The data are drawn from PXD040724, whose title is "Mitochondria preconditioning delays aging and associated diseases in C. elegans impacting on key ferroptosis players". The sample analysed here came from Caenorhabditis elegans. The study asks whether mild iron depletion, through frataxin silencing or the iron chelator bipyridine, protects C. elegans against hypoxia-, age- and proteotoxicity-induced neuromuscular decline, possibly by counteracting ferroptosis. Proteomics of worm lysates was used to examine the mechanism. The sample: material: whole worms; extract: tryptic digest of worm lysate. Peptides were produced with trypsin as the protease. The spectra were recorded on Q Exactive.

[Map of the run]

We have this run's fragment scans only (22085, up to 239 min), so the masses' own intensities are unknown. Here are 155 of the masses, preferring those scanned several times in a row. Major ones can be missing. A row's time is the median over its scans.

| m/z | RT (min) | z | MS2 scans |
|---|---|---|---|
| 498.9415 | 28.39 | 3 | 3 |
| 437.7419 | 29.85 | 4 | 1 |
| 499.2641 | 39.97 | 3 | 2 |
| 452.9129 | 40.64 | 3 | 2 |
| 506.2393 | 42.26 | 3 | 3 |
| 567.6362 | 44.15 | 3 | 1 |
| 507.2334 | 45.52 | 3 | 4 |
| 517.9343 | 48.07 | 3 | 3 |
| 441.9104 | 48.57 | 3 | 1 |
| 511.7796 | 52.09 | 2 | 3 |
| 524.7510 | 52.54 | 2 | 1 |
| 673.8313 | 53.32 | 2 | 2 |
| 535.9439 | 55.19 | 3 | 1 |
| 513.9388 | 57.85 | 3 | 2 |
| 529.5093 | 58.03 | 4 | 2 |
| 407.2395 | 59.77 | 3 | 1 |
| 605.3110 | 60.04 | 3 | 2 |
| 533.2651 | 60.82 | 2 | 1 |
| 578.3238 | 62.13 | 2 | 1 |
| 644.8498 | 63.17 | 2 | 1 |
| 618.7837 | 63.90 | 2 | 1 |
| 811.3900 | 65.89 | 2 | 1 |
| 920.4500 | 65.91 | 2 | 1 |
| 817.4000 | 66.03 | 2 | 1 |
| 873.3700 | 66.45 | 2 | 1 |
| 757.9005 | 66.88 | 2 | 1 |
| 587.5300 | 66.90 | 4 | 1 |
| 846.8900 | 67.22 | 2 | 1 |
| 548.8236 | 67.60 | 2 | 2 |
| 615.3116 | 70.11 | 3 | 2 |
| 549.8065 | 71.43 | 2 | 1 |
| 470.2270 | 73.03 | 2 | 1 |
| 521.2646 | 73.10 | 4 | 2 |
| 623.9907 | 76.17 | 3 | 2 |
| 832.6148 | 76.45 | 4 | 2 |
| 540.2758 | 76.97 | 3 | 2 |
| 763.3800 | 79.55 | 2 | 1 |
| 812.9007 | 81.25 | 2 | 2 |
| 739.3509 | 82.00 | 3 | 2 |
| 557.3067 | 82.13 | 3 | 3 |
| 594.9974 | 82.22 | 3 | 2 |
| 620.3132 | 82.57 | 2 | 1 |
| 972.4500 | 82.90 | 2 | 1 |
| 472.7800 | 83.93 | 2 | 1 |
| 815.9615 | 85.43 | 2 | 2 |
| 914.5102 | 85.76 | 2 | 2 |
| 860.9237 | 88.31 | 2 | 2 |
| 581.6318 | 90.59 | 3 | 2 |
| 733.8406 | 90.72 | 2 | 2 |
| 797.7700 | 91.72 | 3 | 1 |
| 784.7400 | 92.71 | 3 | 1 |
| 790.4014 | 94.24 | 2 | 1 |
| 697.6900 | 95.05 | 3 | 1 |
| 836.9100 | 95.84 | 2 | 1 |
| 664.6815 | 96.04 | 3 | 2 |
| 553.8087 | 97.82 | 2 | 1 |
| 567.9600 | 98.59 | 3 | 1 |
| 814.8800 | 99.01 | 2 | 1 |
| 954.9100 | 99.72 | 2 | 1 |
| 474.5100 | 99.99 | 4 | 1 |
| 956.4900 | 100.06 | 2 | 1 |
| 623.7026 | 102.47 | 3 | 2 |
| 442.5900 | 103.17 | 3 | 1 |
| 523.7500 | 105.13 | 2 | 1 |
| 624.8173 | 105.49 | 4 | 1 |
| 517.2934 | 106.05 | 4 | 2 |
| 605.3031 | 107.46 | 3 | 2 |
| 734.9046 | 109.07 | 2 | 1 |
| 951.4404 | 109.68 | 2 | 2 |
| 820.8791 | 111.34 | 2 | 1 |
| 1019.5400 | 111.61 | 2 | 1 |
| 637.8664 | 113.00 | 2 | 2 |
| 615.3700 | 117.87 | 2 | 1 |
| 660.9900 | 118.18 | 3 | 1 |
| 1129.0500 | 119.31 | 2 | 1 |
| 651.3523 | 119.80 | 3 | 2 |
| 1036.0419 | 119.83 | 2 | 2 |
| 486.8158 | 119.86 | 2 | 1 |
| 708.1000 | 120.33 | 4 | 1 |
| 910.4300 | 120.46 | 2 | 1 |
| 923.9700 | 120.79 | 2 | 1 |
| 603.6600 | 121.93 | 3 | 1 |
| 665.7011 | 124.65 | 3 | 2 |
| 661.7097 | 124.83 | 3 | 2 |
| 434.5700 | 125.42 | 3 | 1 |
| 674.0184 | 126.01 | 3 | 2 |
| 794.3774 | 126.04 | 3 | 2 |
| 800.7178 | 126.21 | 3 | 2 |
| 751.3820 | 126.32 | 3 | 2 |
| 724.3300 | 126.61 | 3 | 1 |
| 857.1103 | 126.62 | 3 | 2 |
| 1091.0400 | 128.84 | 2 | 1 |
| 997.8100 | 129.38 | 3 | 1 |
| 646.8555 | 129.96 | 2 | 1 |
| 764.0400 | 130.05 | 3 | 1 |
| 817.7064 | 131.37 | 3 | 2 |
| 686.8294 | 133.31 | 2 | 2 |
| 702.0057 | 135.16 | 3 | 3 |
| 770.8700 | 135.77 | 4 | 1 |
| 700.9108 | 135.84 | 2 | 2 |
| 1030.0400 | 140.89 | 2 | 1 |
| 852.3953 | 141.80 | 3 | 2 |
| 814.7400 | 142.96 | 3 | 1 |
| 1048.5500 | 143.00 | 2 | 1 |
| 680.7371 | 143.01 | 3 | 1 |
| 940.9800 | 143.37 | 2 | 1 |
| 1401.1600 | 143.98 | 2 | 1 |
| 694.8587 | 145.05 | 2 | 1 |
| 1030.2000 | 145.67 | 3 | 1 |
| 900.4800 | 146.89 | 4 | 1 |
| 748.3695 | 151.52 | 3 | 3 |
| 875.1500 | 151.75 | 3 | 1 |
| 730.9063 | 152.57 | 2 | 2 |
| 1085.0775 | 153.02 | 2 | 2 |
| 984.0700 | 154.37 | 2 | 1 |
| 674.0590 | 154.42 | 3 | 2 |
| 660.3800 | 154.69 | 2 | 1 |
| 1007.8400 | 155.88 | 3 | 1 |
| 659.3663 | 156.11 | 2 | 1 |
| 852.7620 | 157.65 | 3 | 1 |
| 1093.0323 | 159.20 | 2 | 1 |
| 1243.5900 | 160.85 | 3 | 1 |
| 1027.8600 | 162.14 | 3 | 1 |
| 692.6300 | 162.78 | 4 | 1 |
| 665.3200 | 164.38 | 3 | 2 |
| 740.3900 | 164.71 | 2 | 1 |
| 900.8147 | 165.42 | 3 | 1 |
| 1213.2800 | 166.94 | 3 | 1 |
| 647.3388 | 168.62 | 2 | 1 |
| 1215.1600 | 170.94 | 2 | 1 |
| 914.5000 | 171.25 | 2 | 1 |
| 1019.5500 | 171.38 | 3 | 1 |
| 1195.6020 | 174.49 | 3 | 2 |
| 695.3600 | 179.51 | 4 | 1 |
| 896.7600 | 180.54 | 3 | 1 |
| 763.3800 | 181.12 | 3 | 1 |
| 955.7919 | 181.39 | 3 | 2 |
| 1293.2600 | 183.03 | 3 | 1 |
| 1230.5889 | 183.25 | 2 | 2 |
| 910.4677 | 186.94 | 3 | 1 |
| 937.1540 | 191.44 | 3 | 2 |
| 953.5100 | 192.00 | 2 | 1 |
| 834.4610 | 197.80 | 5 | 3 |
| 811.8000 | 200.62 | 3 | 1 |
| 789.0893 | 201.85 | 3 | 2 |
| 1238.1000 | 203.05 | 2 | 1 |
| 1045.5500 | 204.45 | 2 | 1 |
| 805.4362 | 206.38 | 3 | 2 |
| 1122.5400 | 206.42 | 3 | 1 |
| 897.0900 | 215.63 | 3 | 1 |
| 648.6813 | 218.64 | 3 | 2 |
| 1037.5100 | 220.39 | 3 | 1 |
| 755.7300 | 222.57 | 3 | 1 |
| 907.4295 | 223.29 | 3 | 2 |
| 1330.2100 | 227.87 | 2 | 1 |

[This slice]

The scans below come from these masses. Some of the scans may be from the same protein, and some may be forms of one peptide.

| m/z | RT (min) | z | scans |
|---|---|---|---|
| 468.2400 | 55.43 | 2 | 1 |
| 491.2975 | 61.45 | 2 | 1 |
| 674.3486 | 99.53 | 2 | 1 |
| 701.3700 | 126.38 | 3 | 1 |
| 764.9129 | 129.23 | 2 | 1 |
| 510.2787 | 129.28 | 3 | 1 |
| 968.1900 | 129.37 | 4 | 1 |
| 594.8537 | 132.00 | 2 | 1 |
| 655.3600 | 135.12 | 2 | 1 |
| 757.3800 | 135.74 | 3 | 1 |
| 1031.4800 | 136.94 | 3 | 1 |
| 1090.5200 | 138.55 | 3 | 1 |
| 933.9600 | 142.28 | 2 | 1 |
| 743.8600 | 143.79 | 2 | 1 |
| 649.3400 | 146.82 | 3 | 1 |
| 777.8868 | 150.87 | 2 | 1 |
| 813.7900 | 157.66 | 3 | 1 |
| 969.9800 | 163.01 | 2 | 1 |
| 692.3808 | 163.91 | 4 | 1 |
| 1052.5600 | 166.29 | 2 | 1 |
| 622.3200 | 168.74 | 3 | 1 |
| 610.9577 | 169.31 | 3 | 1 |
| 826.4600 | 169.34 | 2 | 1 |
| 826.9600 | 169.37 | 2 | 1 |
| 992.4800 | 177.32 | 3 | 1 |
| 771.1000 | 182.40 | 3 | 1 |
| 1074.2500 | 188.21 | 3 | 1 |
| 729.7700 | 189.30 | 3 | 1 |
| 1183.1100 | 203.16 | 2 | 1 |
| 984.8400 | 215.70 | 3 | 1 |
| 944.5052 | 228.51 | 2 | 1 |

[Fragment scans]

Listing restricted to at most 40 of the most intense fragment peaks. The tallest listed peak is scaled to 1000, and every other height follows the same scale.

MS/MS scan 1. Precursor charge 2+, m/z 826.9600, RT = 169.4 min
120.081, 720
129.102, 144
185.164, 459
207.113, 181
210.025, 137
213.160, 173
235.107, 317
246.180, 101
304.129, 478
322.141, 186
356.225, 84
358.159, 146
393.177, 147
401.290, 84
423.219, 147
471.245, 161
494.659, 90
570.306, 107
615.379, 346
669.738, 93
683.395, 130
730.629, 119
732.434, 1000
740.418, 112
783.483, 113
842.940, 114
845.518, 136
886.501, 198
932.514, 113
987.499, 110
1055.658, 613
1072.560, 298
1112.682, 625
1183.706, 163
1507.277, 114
Match: FSSFAGPLLPVIFEK isolated at M+1 (prob. 99%)
From: Zygote defective protein 9 (zyg-9, G5EEM5)
Peak identities:
* 732.434 = y6
* 120.081 = F immonium
* 1112.682 = y10
* 1055.658 = y9
* 304.129 = b3-H2O
* 185.164 = int VI-CO
* 235.107 = b2
* 322.141 = b3
* 207.113 = a2
* 213.160 = int VI
* 1183.706 = y11
* 393.177 = int SSFA
* 423.219 = y3
* 129.102 = y1-H2O
* 845.518 = y7

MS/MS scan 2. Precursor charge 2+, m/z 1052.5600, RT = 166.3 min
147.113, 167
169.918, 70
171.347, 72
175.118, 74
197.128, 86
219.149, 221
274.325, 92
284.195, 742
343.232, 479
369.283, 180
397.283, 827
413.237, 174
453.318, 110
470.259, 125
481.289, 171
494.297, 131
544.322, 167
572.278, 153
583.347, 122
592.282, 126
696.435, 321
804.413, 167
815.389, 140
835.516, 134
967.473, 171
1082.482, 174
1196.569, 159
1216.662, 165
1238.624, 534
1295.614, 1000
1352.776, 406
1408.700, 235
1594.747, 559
Match: GIILIGEIGGSAEEEAAAYLK (prob. 90%)
From: Succinate--CoA ligase [ADP/GDP-forming] subunit alpha, mitochondrial (sucl-1, P53596)
Peak identities:
* 1295.614 = y13
* 397.283 = b4
* 284.195 = b3
* 1594.747 = y16
* 696.435 = b7
* 1408.700 = y14
* 369.283 = a4
* 413.237 = int LIGE
* 147.113 = y1
* 494.297 = y4

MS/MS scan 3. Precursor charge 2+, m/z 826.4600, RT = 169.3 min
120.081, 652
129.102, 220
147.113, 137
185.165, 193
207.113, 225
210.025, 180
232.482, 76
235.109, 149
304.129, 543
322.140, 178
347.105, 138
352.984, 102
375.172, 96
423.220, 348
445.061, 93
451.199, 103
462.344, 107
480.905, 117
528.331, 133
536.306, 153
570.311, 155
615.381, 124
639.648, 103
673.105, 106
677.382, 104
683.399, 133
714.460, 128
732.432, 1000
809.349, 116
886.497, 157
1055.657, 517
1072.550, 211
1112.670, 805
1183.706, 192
Match: FSSFAGPLLPVIFEK (prob. 99%)
From: Zygote defective protein 9 (zyg-9, G5EEM5)
Peak identities:
* 732.432 = y6
* 1112.670 = y10
* 120.081 = F immonium
* 304.129 = b3-H2O
* 1055.657 = y9
* 423.220 = y3
* 207.113 = a2
* 129.102 = y1-H2O
* 1183.706 = y11
* 322.140 = b3
* 536.306 = y4
* 235.109 = b2
* 147.113 = y1
* 528.331 = y9^2
* 451.199 = b4-H2O

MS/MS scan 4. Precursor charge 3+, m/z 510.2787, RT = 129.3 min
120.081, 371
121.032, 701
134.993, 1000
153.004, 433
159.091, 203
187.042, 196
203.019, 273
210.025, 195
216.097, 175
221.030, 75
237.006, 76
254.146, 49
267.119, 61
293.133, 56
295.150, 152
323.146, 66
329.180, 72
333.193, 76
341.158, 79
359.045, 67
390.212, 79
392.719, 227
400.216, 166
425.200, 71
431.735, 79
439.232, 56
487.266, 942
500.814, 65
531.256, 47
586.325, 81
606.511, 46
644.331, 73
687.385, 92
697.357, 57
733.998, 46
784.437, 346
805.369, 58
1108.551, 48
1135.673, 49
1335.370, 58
Match: TNLAMLTPTVPGWK (prob. 99%)
From: Phosphoenolpyruvate carboxykinase [GTP] (pck-1, O44906)
Peak identities:
* 487.266 = y4
* 784.437 = y7
* 392.719 = y7^2
* 159.091 = W immonium
* 216.097 = b2
* 400.216 = b4
* 687.385 = y6
* 586.325 = y5
* 390.212 = y3
* 341.158 = int PGW
* 333.193 = y2
* 644.331 = b6
* 329.180 = b3
* 531.256 = b5

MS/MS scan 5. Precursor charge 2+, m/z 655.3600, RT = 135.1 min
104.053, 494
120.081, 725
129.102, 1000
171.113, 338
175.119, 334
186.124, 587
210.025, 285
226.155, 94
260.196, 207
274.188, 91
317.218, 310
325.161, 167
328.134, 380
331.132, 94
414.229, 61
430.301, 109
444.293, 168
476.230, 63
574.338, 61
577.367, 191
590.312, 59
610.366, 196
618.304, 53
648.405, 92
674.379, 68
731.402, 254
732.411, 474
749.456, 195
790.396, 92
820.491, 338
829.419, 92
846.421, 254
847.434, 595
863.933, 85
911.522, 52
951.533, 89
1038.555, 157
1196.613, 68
Match: LGTSMATAFLGKI (prob. 99%)
From: Succinate--CoA ligase [ADP/GDP-forming] subunit alpha, mitochondrial (sucl-1, P53596)
Peak identities:
* 120.081 = F immonium
* 104.053 = M immonium
* 171.113 = b2
* 820.491 = y8
* 317.218 = y3
* 260.196 = y2
* 749.456 = y7
* 577.367 = y5
* 1038.555 = y10
* 430.301 = y4
* 648.405 = y6
* 951.533 = y9
* 590.312 = y12-NH3^2

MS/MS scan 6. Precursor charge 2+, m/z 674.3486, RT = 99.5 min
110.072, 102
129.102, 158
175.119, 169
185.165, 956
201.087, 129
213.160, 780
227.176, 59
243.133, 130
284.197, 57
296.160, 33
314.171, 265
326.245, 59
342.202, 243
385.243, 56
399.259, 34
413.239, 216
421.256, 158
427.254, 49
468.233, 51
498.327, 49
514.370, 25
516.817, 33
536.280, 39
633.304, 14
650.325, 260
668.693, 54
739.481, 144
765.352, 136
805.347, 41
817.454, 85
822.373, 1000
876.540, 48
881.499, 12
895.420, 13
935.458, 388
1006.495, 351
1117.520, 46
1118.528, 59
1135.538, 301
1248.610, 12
Match: VLEALGDNDFVR (prob. 99%)
From: Phosphoenolpyruvate carboxykinase [GTP] (pck-1, O44906)
Peak identities:
* 822.373 = y7
* 185.165 = a2
* 213.160 = b2
* 935.458 = y8
* 1006.495 = y9
* 1135.538 = y10
* 314.171 = int LEA
* 650.325 = y5
* 342.202 = b3
* 413.239 = b4
* 175.119 = y1
* 421.256 = y3
* 765.352 = y6
* 243.133 = int LE
* 201.087 = int EA
* 1118.528 = y10-H2O iso1
* 385.243 = a4
* 468.233 = y8^2
* 427.254 = int LEAL
* 1117.520 = y10-H2O
* 805.347 = y7-NH3
* 536.280 = y4
* 296.160 = int LEA-H2O
* 633.304 = y5-NH3
* 1248.610 = y11

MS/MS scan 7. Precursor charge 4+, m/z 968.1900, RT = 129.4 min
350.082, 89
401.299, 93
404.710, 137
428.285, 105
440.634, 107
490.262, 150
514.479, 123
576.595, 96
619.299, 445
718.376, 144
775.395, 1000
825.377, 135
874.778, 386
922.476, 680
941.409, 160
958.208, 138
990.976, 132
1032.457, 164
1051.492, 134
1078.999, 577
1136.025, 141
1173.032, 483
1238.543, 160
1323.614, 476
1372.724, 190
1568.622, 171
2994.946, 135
Match: DKYDSVC[Carbamidomethyl]HTPDGVRPIMGQWMSEEQFGVELDSR isolated at M+1 (prob. 65%); DKYDSVC[Carbamidomethyl]HTPDGVRPIMGQWMSEEQ[Deamidated]FGVELDSR (prob. 25%)
From: Phosphoenolpyruvate carboxykinase [GTP] (pck-1, O44906)
Peak identities (first sequence):
* 775.395 = y7
* 922.476 = y8
* 1078.999 = b19^2
* 619.299 = y5
* 490.262 = y4
* 718.376 = y6
* 825.377 = b21^3
* 576.595 = b15^3

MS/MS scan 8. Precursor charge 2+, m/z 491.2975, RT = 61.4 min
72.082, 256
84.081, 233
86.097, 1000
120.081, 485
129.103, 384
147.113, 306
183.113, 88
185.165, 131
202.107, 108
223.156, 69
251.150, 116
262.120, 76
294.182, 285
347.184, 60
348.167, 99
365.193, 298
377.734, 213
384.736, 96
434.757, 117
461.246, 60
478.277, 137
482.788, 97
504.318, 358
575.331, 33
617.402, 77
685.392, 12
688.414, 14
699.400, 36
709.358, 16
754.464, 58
Match: LNHIPIFK (prob. 99%)
From: Phosphoenolpyruvate carboxykinase [GTP] (pck-1, O44906)
Peak identities:
* 86.097 = L/I immonium
* 120.081 = F immonium
* 129.103 = y1-H2O
* 504.318 = y4
* 147.113 = y1
* 365.193 = b3
* 294.182 = y2
* 84.081 = K-NH3 immonium
* 377.734 = y6^2
* 478.277 = b4
* 434.757 = y7^2
* 251.150 = int HI
* 348.167 = b3-NH3
* 482.788 = prec-NH3^2
* 617.402 = y5
* 223.156 = int HI-CO
* 461.246 = b4-NH3
* 347.184 = b3-H2O
* 754.464 = y6
* 575.331 = b5
* 688.414 = b6

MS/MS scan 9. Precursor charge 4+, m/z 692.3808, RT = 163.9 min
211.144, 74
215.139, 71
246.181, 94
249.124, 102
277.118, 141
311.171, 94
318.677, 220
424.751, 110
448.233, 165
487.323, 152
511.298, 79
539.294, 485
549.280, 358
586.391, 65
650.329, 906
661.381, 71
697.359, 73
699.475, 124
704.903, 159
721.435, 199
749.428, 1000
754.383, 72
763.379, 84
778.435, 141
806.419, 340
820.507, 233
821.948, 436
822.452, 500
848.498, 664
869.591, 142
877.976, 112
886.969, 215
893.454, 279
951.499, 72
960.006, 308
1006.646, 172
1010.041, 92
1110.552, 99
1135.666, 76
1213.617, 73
Match: RPEGVPLVFESFSWEHGILVGALVK (prob. 99%)
From: Phosphoenolpyruvate carboxykinase [GTP] (pck-1, O44906)
Peak identities:
* 749.428 = b7
* 848.498 = b8
* 822.452 = y15^2 iso1
* 539.294 = b5
* 821.948 = y15^2
* 960.006 = y17^2
* 820.507 = a8
* 318.677 = b6^2
* 721.435 = a7
* 1006.646 = y10
* 704.903 = y13^2
* 487.323 = y5
* 277.118 = int FE
* 778.435 = y14^2
* 699.475 = y7
* 424.751 = b8^2
* 249.124 = int FE-CO
* 246.181 = y2
* 511.298 = a5
* 211.144 = int PL
* 951.499 = y17-NH3^2
* 661.381 = y12^2
* 586.391 = y6

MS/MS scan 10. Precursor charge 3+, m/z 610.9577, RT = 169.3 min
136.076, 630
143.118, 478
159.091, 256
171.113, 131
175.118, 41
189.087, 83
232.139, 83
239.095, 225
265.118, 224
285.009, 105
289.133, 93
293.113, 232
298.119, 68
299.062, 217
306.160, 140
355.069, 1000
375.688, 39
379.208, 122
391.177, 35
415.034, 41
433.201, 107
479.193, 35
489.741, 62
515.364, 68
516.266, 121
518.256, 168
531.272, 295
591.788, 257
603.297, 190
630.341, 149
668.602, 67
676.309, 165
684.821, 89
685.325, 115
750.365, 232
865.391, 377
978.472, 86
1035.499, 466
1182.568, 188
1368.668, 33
Match: GIYEWFGIDFSHFGR (prob. 99%)
From: Methionine--tRNA ligase, cytoplasmic (mars-1, Q20970)
Peak identities:
* 136.076 = Y immonium
* 143.118 = a2
* 1035.499 = y9
* 865.391 = y7
* 591.788 = y10^2
* 159.091 = W immonium
* 750.365 = y6
* 293.113 = int YE
* 265.118 = int YE-CO
* 603.297 = y5
* 1182.568 = y10
* 518.256 = y9^2
* 676.309 = y11-NH3^2
* 171.113 = b2
* 379.208 = y3
* 516.266 = y4
* 685.325 = y11^2 iso1
* 433.201 = y7^2
* 684.821 = y11^2
* 978.472 = y8
* 232.139 = y2
* 489.741 = y8^2
* 175.118 = y1
* 375.688 = y6^2
* 479.193 = int YEW
* 391.177 = int WFG

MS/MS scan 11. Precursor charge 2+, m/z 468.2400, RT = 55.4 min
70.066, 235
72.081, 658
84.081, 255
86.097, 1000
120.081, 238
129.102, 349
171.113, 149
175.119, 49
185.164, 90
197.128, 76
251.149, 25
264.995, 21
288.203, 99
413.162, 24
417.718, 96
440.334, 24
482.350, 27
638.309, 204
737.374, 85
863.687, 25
Match: no reliable match

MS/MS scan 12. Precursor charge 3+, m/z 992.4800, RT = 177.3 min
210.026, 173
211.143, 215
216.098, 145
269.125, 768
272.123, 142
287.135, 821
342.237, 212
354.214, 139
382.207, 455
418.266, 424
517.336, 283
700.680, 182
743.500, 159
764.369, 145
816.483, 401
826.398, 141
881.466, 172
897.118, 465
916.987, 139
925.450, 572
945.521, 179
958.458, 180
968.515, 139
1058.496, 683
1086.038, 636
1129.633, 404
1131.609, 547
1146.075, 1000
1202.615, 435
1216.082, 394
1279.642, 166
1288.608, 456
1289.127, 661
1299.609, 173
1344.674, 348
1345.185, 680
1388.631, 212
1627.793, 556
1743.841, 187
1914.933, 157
Match: ANTIFTNVAETADGEYFWEGLEKELK (prob. 90%)
From: Phosphoenolpyruvate carboxykinase [GTP] (pck-1, O44906)
Peak identities:
* 287.135 = b3
* 269.125 = b3-H2O
* 1627.793 = y13
* 1131.609 = y9
* 1288.608 = y22^2
* 382.207 = b4-H2O
* 816.483 = y7
* 517.336 = y4
* 1388.631 = b14-NH3
* 945.521 = y8
* 1914.933 = y16

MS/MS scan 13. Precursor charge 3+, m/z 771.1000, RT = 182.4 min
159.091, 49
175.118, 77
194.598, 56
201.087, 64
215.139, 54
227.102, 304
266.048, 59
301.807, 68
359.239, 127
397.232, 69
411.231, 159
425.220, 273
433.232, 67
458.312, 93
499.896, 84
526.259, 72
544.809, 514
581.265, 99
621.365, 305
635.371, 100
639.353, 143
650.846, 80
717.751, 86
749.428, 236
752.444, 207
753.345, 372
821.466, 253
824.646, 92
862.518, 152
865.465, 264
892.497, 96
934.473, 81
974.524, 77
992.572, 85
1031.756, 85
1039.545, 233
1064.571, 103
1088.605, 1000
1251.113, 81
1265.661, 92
Match: LAPPMVTLLSAEPEIQYVALR (prob. 90%)
From: AP complex subunit beta (apb-1, Q9N4F3)
Peak identities:
* 1088.605 = y9
* 544.809 = y9^2
* 621.365 = y5
* 227.102 = int EP
* 425.220 = int PPMV
* 749.428 = y6
* 862.518 = y7
* 639.353 = int PPMVTL
* 359.239 = y3
* 892.497 = y16-H2O^2
* 458.312 = y4
* 175.118 = y1
* 974.524 = y8-NH3
* 201.087 = int AE
* 215.139 = int TL

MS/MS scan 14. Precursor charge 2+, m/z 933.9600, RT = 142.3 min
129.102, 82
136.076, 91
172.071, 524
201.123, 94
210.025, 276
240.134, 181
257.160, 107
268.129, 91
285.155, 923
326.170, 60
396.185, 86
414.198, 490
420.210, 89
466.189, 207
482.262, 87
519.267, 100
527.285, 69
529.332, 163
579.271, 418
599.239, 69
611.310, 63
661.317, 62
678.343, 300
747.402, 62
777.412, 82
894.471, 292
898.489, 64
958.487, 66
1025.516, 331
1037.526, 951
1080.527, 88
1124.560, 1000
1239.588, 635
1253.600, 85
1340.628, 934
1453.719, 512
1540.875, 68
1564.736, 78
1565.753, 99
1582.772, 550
Match: NGIELTDSPYVVLC[Carbamidomethyl]MR (prob. 99%)
From: Phosphoenolpyruvate carboxykinase [GTP] (pck-1, O44906)
Peak identities:
* 1124.560 = y9
* 1037.526 = y8
* 1340.628 = y11
* 285.155 = b3
* 1239.588 = y10
* 1582.772 = y13
* 172.071 = b2
* 1453.719 = y12
* 414.198 = b4
* 579.271 = y4
* 678.343 = y5
* 466.189 = y3
* 257.160 = a3
* 519.267 = y8^2
* 1565.753 = y13-H2O iso1
* 136.076 = Y immonium
* 268.129 = b3-NH3
* 396.185 = b4-H2O
* 777.412 = y6
* 1564.736 = y13-H2O
* 527.285 = b5
* 611.310 = b6-NH3
* 661.317 = y5-NH3

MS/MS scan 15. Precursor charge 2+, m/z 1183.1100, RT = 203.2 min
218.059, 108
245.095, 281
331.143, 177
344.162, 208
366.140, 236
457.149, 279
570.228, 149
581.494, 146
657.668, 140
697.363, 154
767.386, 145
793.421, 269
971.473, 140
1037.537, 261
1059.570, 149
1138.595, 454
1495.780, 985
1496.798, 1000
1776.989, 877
Match: EQC[Carbamidomethyl]GLPALPLFTPFPIC[Carbamidomethyl]YLK isolated at M+1 (prob. 90%)
From: Methionine--tRNA ligase, cytoplasmic (mars-1, Q20970)
Peak identities:
* 1495.780 = y12
* 1776.989 = y15
* 1138.595 = y9
* 457.149 = b4-H2O
* 793.421 = y6
* 1037.537 = y8
* 331.143 = int C[Carbamidomethyl]GL
* 570.228 = b5-H2O
* 218.059 = int C[Carbamidomethyl]G

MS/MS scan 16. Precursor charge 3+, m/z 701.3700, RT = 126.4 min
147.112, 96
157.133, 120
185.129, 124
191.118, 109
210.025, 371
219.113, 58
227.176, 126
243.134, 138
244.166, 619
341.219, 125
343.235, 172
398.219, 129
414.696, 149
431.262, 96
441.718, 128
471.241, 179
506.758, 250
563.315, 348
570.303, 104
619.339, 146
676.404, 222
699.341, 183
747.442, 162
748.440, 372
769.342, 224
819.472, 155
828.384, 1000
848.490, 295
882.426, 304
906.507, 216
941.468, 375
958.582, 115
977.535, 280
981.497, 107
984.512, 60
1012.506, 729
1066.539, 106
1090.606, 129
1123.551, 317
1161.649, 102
Match: RVAGGEEEIAIETAIGYVPK (prob. 90%)
From: Phosphoenolpyruvate carboxykinase [GTP] (pck-1, O44906)
Peak identities:
* 828.384 = b8
* 1012.506 = b10
* 244.166 = y2
* 941.468 = b9
* 563.315 = y5
* 848.490 = y8
* 977.535 = y9
* 506.758 = b10^2
* 676.404 = y6
* 699.341 = b7
* 471.241 = b9^2
* 343.235 = y3
* 747.442 = y7
* 414.696 = b8^2
* 243.134 = int EI
* 1090.606 = y10
* 185.129 = int IA
* 157.133 = int IA-CO
* 570.303 = b6
* 1161.649 = y11
* 147.112 = y1
* 984.512 = a10
Probably mixed in: LHFPGGC[Carbamidomethyl]LVGC[Carbamidomethyl]SAGFLNVAK, 3+, precursor 702.02. Ions: b3 398.219, y4 431.262, y7 748.440, b7 769.342, y8 819.472, b8 882.426, y9 906.507, b9 981.497, y10 1066.539, y11 1123.551

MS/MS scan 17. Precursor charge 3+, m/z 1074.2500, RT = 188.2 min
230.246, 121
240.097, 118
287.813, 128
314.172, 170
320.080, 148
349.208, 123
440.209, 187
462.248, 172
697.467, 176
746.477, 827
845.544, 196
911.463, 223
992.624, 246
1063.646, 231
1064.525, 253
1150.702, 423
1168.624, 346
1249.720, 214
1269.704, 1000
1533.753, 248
Match: VIVELIRDTETPMSQEEVSAFVPYLLLK isolated at M+1 (prob. 60%); something else (prob. 40%)
From: Zygote defective protein 9 (zyg-9, G5EEM5), if the peptide is right
Peak identities:
* 1269.704 = b11
* 746.477 = y6
* 1150.702 = y10
* 992.624 = y8
* 1063.646 = y9
* 845.544 = y7

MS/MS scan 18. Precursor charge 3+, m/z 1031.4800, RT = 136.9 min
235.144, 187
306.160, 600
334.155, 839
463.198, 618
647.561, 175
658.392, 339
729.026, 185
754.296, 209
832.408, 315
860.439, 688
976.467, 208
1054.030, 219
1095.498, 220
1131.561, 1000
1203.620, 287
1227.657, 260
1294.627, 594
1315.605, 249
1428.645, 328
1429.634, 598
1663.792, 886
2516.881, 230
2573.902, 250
Match: FWEVISDEHGIDPSGQYVGDSDLQLER isolated at M+1 (prob. 90%)
From: Tubulin beta-1 chain (mec-7, P12456)
Peak identities:
* 1131.561 = y10
* 1663.792 = y15
* 334.155 = b2
* 860.439 = y7
* 463.198 = b3
* 306.160 = a2
* 1294.627 = y11
* 658.392 = y5
* 1428.645 = b12
* 832.408 = y15^2

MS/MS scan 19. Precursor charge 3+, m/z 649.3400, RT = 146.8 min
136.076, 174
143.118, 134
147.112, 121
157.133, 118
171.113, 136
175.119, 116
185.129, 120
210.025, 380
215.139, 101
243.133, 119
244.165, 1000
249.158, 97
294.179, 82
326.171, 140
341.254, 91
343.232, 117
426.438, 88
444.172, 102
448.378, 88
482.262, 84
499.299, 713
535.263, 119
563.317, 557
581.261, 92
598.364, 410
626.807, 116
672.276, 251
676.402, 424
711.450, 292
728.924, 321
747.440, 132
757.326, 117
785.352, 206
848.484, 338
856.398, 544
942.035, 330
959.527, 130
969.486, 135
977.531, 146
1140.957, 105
Compared with scan 16, this peptide measures about 156.09 Da lighter. Recurring here: scan 16's y1, y2, y3, y5, y6, y7, y8 and y9. Shifted by that mass: that scan's b10 to 856.398 (b9 here).
Match: VAGGEEEIAIETAIGYVPK (prob. 99%)
From: Phosphoenolpyruvate carboxykinase [GTP] (pck-1, O44906)
Peak identities:
* 244.165 = y2
* 563.317 = y5
* 856.398 = b9
* 676.402 = y6
* 848.484 = y8
* 672.276 = b7
* 785.352 = b8
* 136.076 = Y immonium
* 977.531 = y9
* 171.113 = b2
* 969.486 = b10
* 143.118 = a2
* 747.440 = y7
* 959.527 = y9-H2O
* 147.112 = y1
* 185.129 = int IA
* 243.133 = int EI
* 157.133 = int IA-CO
* 343.232 = y3
* 215.139 = int EI-CO

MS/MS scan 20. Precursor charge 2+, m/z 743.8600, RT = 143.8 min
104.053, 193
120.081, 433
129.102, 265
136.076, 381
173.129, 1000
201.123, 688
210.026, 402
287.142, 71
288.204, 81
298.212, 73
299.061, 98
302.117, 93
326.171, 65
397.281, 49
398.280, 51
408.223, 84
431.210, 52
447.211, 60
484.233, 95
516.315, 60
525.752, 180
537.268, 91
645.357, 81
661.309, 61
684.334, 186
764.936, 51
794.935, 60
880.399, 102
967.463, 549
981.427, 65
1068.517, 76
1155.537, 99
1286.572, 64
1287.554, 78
Match: SIMSTPWFEFGGK (prob. 99%)
From: Oxysterol-binding protein (obr-4, O01686)
Peak identities:
* 173.129 = a2
* 201.123 = b2
* 967.463 = y8
* 120.081 = F immonium
* 129.102 = y1-H2O
* 104.053 = M immonium
* 684.334 = y6
* 525.752 = y9-H2O^2
* 1155.537 = y10
* 484.233 = y8^2
* 537.268 = y5
* 408.223 = y4
* 1068.517 = y9
* 1286.572 = y11

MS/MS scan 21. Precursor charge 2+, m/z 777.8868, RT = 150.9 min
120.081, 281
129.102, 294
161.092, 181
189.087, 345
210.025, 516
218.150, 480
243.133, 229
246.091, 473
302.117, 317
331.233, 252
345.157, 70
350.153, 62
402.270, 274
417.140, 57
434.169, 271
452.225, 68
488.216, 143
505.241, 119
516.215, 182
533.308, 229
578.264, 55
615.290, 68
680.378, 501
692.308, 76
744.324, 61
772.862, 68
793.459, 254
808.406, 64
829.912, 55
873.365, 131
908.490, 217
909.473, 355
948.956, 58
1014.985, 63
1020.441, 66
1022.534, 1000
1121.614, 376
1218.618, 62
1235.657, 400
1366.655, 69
Match: TSMNVNDIFMAIAK (prob. 99%)
From: small monomeric GTPase (rab-5, P91857)
Peak identities:
* 1022.534 = y9
* 680.378 = y6
* 218.150 = y2
* 246.091 = int MN
* 1235.657 = y11
* 189.087 = b2
* 302.117 = b3-H2O
* 129.102 = y1-H2O
* 120.081 = F immonium
* 402.270 = y4
* 434.169 = b4
* 793.459 = y7
* 331.233 = y3
* 533.308 = y5
* 908.490 = y8
* 516.215 = b5-NH3
* 161.092 = a2
* 345.157 = int MNV
* 1218.618 = y11-NH3
* 350.153 = int FMA
* 417.140 = b4-NH3

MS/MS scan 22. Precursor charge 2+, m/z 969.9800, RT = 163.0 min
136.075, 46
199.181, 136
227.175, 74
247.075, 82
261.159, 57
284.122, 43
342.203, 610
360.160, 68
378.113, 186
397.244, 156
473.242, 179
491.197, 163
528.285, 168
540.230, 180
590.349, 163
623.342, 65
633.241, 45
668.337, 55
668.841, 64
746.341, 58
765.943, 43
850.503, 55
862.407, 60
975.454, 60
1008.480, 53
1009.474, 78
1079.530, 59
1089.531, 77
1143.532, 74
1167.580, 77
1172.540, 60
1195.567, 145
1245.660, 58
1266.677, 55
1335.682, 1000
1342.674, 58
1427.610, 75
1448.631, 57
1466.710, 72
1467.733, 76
Match: LIDMMPADSDFITQLTK (prob. 90%)
From: AP complex subunit beta (apb-1, Q9N4F3)
Peak identities:
* 1335.682 = y12
* 342.203 = b3
* 378.113 = int DMM
* 473.242 = b4
* 590.349 = y5
* 491.197 = int IDMM
* 199.181 = a2
* 247.075 = int DM
* 1167.580 = y10
* 227.175 = b2
* 1466.710 = y13
* 360.160 = int IDM
* 668.841 = y12^2 iso1
* 261.159 = int FI
* 668.337 = y12^2
* 850.503 = y7
* 284.122 = int PAD

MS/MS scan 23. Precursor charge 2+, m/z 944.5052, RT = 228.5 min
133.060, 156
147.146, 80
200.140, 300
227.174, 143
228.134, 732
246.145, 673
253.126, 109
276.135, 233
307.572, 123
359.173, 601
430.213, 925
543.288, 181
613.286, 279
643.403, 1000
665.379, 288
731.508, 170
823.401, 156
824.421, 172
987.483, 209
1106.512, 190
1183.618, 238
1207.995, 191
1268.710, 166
Match: NLMAIANINEVFQALLN (prob. 90%)
From: AP complex subunit beta (apb-1, Q9N4F3)
Peak identities:
* 430.213 = b4
* 228.134 = b2
* 246.145 = y2
* 359.173 = b3
* 200.140 = a2
* 1183.618 = b11
* 276.135 = int FQ
* 543.288 = b5
* 824.421 = b8-NH3
* 133.060 = y1
* 227.174 = int LL

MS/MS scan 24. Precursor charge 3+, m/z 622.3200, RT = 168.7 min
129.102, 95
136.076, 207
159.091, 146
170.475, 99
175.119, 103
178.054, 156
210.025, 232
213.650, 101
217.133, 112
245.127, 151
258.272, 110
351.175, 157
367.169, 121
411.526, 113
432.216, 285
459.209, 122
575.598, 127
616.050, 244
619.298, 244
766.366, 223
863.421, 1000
Match: YAWQGVALLPFVDETR (prob. 90%)
Peak identities:
* 863.421 = y7
* 432.216 = y7^2
* 619.298 = y5
* 766.366 = y6
* 136.076 = Y immonium
* 245.127 = int PF
* 159.091 = W immonium
* 217.133 = int PF-CO
* 175.119 = y1

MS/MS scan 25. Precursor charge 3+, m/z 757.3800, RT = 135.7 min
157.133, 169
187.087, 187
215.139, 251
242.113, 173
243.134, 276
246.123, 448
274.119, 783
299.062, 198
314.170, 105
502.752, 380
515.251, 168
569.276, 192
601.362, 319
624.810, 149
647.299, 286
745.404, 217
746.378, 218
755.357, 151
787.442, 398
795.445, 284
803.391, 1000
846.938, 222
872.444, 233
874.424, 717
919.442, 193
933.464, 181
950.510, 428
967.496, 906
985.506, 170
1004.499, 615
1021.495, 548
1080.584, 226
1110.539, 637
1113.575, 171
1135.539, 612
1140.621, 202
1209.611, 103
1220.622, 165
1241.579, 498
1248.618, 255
Match: ASMSRPFGVAMLFAGVDQEGAK isolated at M+1 (prob. 90%)
Peak identities:
* 803.391 = y8
* 874.424 = y9
* 1004.499 = b10
* 1135.539 = b11
* 1021.495 = y10
* 502.752 = b10^2
* 647.299 = y6
* 1248.618 = b12
* 933.464 = b9
* 515.251 = y5-NH3
* 1220.622 = a12
* 624.810 = b12^2
Probably mixed in: SWMC[Carbamidomethyl]YWGVNALK, 2+, precursor 757.85. Ions: b2 274.119, y6 601.362, y7 787.442, y8 950.510, y9 1110.539, y10 1241.579

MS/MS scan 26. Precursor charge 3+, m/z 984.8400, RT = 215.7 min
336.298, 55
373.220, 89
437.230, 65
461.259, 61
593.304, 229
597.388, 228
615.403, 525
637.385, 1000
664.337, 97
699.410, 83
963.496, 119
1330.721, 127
Match: LLTALNEC[Carbamidomethyl]TEWGQVFILDALAGYTPR isolated at M+1 (prob. 50%); LLTALN[Deamidated]EC[Carbamidomethyl]TEWGQVFILDALAGYTPR (prob. 5%); something else (prob. 45%)
From: AP complex subunit beta (apb-1, Q9N4F3), if the peptide is right
Peak identities (first sequence):
* 593.304 = y5
* 963.496 = y9
* 664.337 = y6
* 373.220 = y3

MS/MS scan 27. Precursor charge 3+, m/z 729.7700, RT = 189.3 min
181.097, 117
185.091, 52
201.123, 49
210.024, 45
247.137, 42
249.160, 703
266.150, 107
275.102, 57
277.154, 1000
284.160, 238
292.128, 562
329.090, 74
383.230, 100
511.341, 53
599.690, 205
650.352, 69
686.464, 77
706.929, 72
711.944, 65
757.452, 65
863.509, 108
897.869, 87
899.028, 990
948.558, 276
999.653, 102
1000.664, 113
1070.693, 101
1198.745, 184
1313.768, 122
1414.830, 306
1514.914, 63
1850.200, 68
Match: no reliable match

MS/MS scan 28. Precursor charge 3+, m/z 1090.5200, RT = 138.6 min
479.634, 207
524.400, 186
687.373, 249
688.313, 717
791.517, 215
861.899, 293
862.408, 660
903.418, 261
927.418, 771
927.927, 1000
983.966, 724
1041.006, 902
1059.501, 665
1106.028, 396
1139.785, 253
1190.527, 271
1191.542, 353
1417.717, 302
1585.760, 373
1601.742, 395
Match: IAC[Carbamidomethyl]NIGRDEGWLAEHMLIMGVTNPEGEEK (prob. 90%)
From: Phosphoenolpyruvate carboxykinase [GTP] (pck-1, O44906)
Peak identities:
* 927.927 = b16^2 iso1
* 927.418 = b16^2
* 983.966 = b17^2
* 688.313 = y6
* 1059.501 = y10
* 1106.028 = b19^2
* 1585.760 = b14
* 861.899 = b15^2
* 1190.527 = y11
* 903.418 = y8

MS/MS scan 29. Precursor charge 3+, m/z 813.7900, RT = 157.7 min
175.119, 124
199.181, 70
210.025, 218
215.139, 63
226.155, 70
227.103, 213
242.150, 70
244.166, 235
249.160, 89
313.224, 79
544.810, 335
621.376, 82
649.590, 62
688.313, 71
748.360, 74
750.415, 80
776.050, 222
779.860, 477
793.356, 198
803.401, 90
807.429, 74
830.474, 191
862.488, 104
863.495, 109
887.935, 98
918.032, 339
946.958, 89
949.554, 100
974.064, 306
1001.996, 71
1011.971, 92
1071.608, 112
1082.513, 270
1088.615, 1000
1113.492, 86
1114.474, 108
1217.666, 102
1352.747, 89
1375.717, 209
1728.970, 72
Relative to scan 13, the neutral mass is about 128.07 Da heavier. Recurring here: that scan's y1, y5, y9 and y9^2.
Match: KLAPPMVTLLSAEPEIQYVALR (prob. 90%)
From: AP complex subunit beta (apb-1, Q9N4F3)
Peak identities:
* 1088.615 = y9
* 544.810 = y9^2
* 1375.717 = y12
* 175.119 = y1
* 1217.666 = y10
* 621.376 = y5
* 313.224 = b3

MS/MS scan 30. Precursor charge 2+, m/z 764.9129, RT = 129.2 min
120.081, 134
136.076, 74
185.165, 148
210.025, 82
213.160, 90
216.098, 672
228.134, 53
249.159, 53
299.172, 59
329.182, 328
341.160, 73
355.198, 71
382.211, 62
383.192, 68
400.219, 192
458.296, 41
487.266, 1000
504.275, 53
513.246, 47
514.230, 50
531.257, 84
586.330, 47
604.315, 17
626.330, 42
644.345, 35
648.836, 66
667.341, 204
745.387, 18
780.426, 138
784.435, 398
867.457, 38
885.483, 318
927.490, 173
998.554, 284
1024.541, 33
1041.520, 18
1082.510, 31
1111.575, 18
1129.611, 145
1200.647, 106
The same neutral mass as scan 4, at another charge and at about the same time. The peaks in common include that scan's b2, b3, b4, b5, b6, y4, y5 and y7.
Match: TNLAMLTPTVPGWK (prob. 99%)
From: Phosphoenolpyruvate carboxykinase [GTP] (pck-1, O44906)
Peak identities:
* 487.266 = y4
* 216.098 = b2
* 784.435 = y7
* 329.182 = b3
* 885.483 = y8
* 400.219 = b4
* 1129.611 = y10
* 1200.647 = y11
* 531.257 = b5
* 341.160 = int PGW
* 355.198 = int TVPG
* 383.192 = b4-NH3
* 382.211 = b4-H2O
* 299.172 = int NLA
* 228.134 = int NL
* 514.230 = b5-NH3
* 586.330 = y5
* 513.246 = b5-H2O
* 626.330 = b6-H2O
* 644.345 = b6
* 1024.541 = b10-H2O
* 745.387 = b7

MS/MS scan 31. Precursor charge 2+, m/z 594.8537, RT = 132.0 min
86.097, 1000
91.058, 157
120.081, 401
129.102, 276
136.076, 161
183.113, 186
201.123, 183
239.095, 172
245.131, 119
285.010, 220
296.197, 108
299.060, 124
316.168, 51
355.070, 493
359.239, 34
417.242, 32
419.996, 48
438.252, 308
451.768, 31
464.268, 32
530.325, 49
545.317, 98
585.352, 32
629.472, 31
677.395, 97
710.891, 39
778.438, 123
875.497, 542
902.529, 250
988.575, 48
Match: VTLPTFILER (prob. 99%)
From: Oxysterol-binding protein (obr-4, O01686)
Peak identities:
* 86.097 = L/I immonium
* 875.497 = y7
* 120.081 = F immonium
* 438.252 = y7^2
* 183.113 = b2-H2O
* 201.123 = b2
* 778.438 = y6
* 296.197 = b3-H2O
* 545.317 = y9^2
* 677.395 = y5
* 530.325 = y4
* 988.575 = y8
* 417.242 = y3

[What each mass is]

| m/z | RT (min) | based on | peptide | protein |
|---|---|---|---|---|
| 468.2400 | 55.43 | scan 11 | no label | - |
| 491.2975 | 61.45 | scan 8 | LNHIPIFK | pck-1 |
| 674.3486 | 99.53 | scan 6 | VLEALGDNDFVR | pck-1 |
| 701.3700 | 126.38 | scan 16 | RVAGGEEEIAIETAIGYVPK | pck-1 |
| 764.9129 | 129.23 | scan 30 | TNLAMLTPTVPGWK | pck-1 |
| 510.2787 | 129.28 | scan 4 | TNLAMLTPTVPGWK | pck-1 |
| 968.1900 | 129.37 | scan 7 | DKYDSVC[Carbamidomethyl]HTPDGVRPIMGQWMSEEQFGVELDSR isolated at M+1 (uncertain) | pck-1 |
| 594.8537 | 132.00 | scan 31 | VTLPTFILER | obr-4 |
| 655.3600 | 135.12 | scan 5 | LGTSMATAFLGKI | sucl-1 |
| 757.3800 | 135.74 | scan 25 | ASMSRPFGVAMLFAGVDQEGAK isolated at M+1 | - |
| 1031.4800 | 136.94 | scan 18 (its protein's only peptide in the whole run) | FWEVISDEHGIDPSGQYVGDSDLQLER isolated at M+1 | mec-7 (rests on one peptide) |
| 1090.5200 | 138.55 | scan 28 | IAC[Carbamidomethyl]NIGRDEGWLAEHMLIMGVTNPEGEEK | pck-1 |
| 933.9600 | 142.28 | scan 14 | NGIELTDSPYVVLC[Carbamidomethyl]MR | pck-1 |
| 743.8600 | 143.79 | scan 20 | SIMSTPWFEFGGK | obr-4 |
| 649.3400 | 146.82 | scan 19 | VAGGEEEIAIETAIGYVPK | pck-1 |
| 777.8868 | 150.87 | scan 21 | TSMNVNDIFMAIAK | rab-5 |
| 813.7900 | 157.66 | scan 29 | KLAPPMVTLLSAEPEIQYVALR | apb-1 |
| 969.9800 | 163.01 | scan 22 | LIDMMPADSDFITQLTK | apb-1 |
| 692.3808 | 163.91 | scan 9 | RPEGVPLVFESFSWEHGILVGALVK | pck-1 |
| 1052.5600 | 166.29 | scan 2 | GIILIGEIGGSAEEEAAAYLK | sucl-1 |
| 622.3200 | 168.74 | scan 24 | YAWQGVALLPFVDETR | - |
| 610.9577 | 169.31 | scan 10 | GIYEWFGIDFSHFGR | mars-1 |
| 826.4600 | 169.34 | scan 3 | FSSFAGPLLPVIFEK | zyg-9 |
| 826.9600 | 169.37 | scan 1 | FSSFAGPLLPVIFEK isolated at M+1 | zyg-9 |
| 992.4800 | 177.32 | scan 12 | ANTIFTNVAETADGEYFWEGLEKELK | pck-1 |
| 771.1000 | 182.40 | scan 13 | LAPPMVTLLSAEPEIQYVALR | apb-1 |
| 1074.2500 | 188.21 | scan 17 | VIVELIRDTETPMSQEEVSAFVPYLLLK isolated at M+1 (uncertain) | zyg-9, if the peptide is right |
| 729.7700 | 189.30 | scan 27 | no label | - |
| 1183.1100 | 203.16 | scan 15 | EQC[Carbamidomethyl]GLPALPLFTPFPIC[Carbamidomethyl]YLK isolated at M+1 | mars-1 |
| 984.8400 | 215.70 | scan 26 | LLTALNEC[Carbamidomethyl]TEWGQVFILDALAGYTPR isolated at M+1 (uncertain) | apb-1, if the peptide is right |
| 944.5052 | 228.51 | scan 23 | NLMAIANINEVFQALLN | apb-1 |

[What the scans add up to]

- Scans 2 and 5: 2 peptides of Succinate--CoA ligase [ADP/GDP-forming] subunit alpha, mitochondrial (sucl-1, P53596). These scans cover residues 229-249 and 310-322 of its 322 residues.
- Scans 4, 6, 7, 8, 9, 12, 14, 16, 19, 28 and 30: 10 peptides of Phosphoenolpyruvate carboxykinase [GTP] (pck-1, O44906). These scans cover residues 27-34, 115-147, 174-189, 198-209, 268-296, 309-322, 371-396, 465-489 and 570-589 of its 651 residues.
- Scans 10 and 15: 2 peptides of Methionine--tRNA ligase, cytoplasmic (mars-1, Q20970). These scans cover residues 113-127 and 543-562 of its 917 residues.
- Scans 13, 22, 23 and 29: 4 peptides of AP complex subunit beta (apb-1, Q9N4F3). These scans cover residues 263-301 and 939-955 of its 955 residues. Scan 26 may belong here too.
- Scans 20 and 31: 2 peptides of Oxysterol-binding protein (obr-4, O01686). These scans cover residues 332-341 and 505-517 of its 676 residues.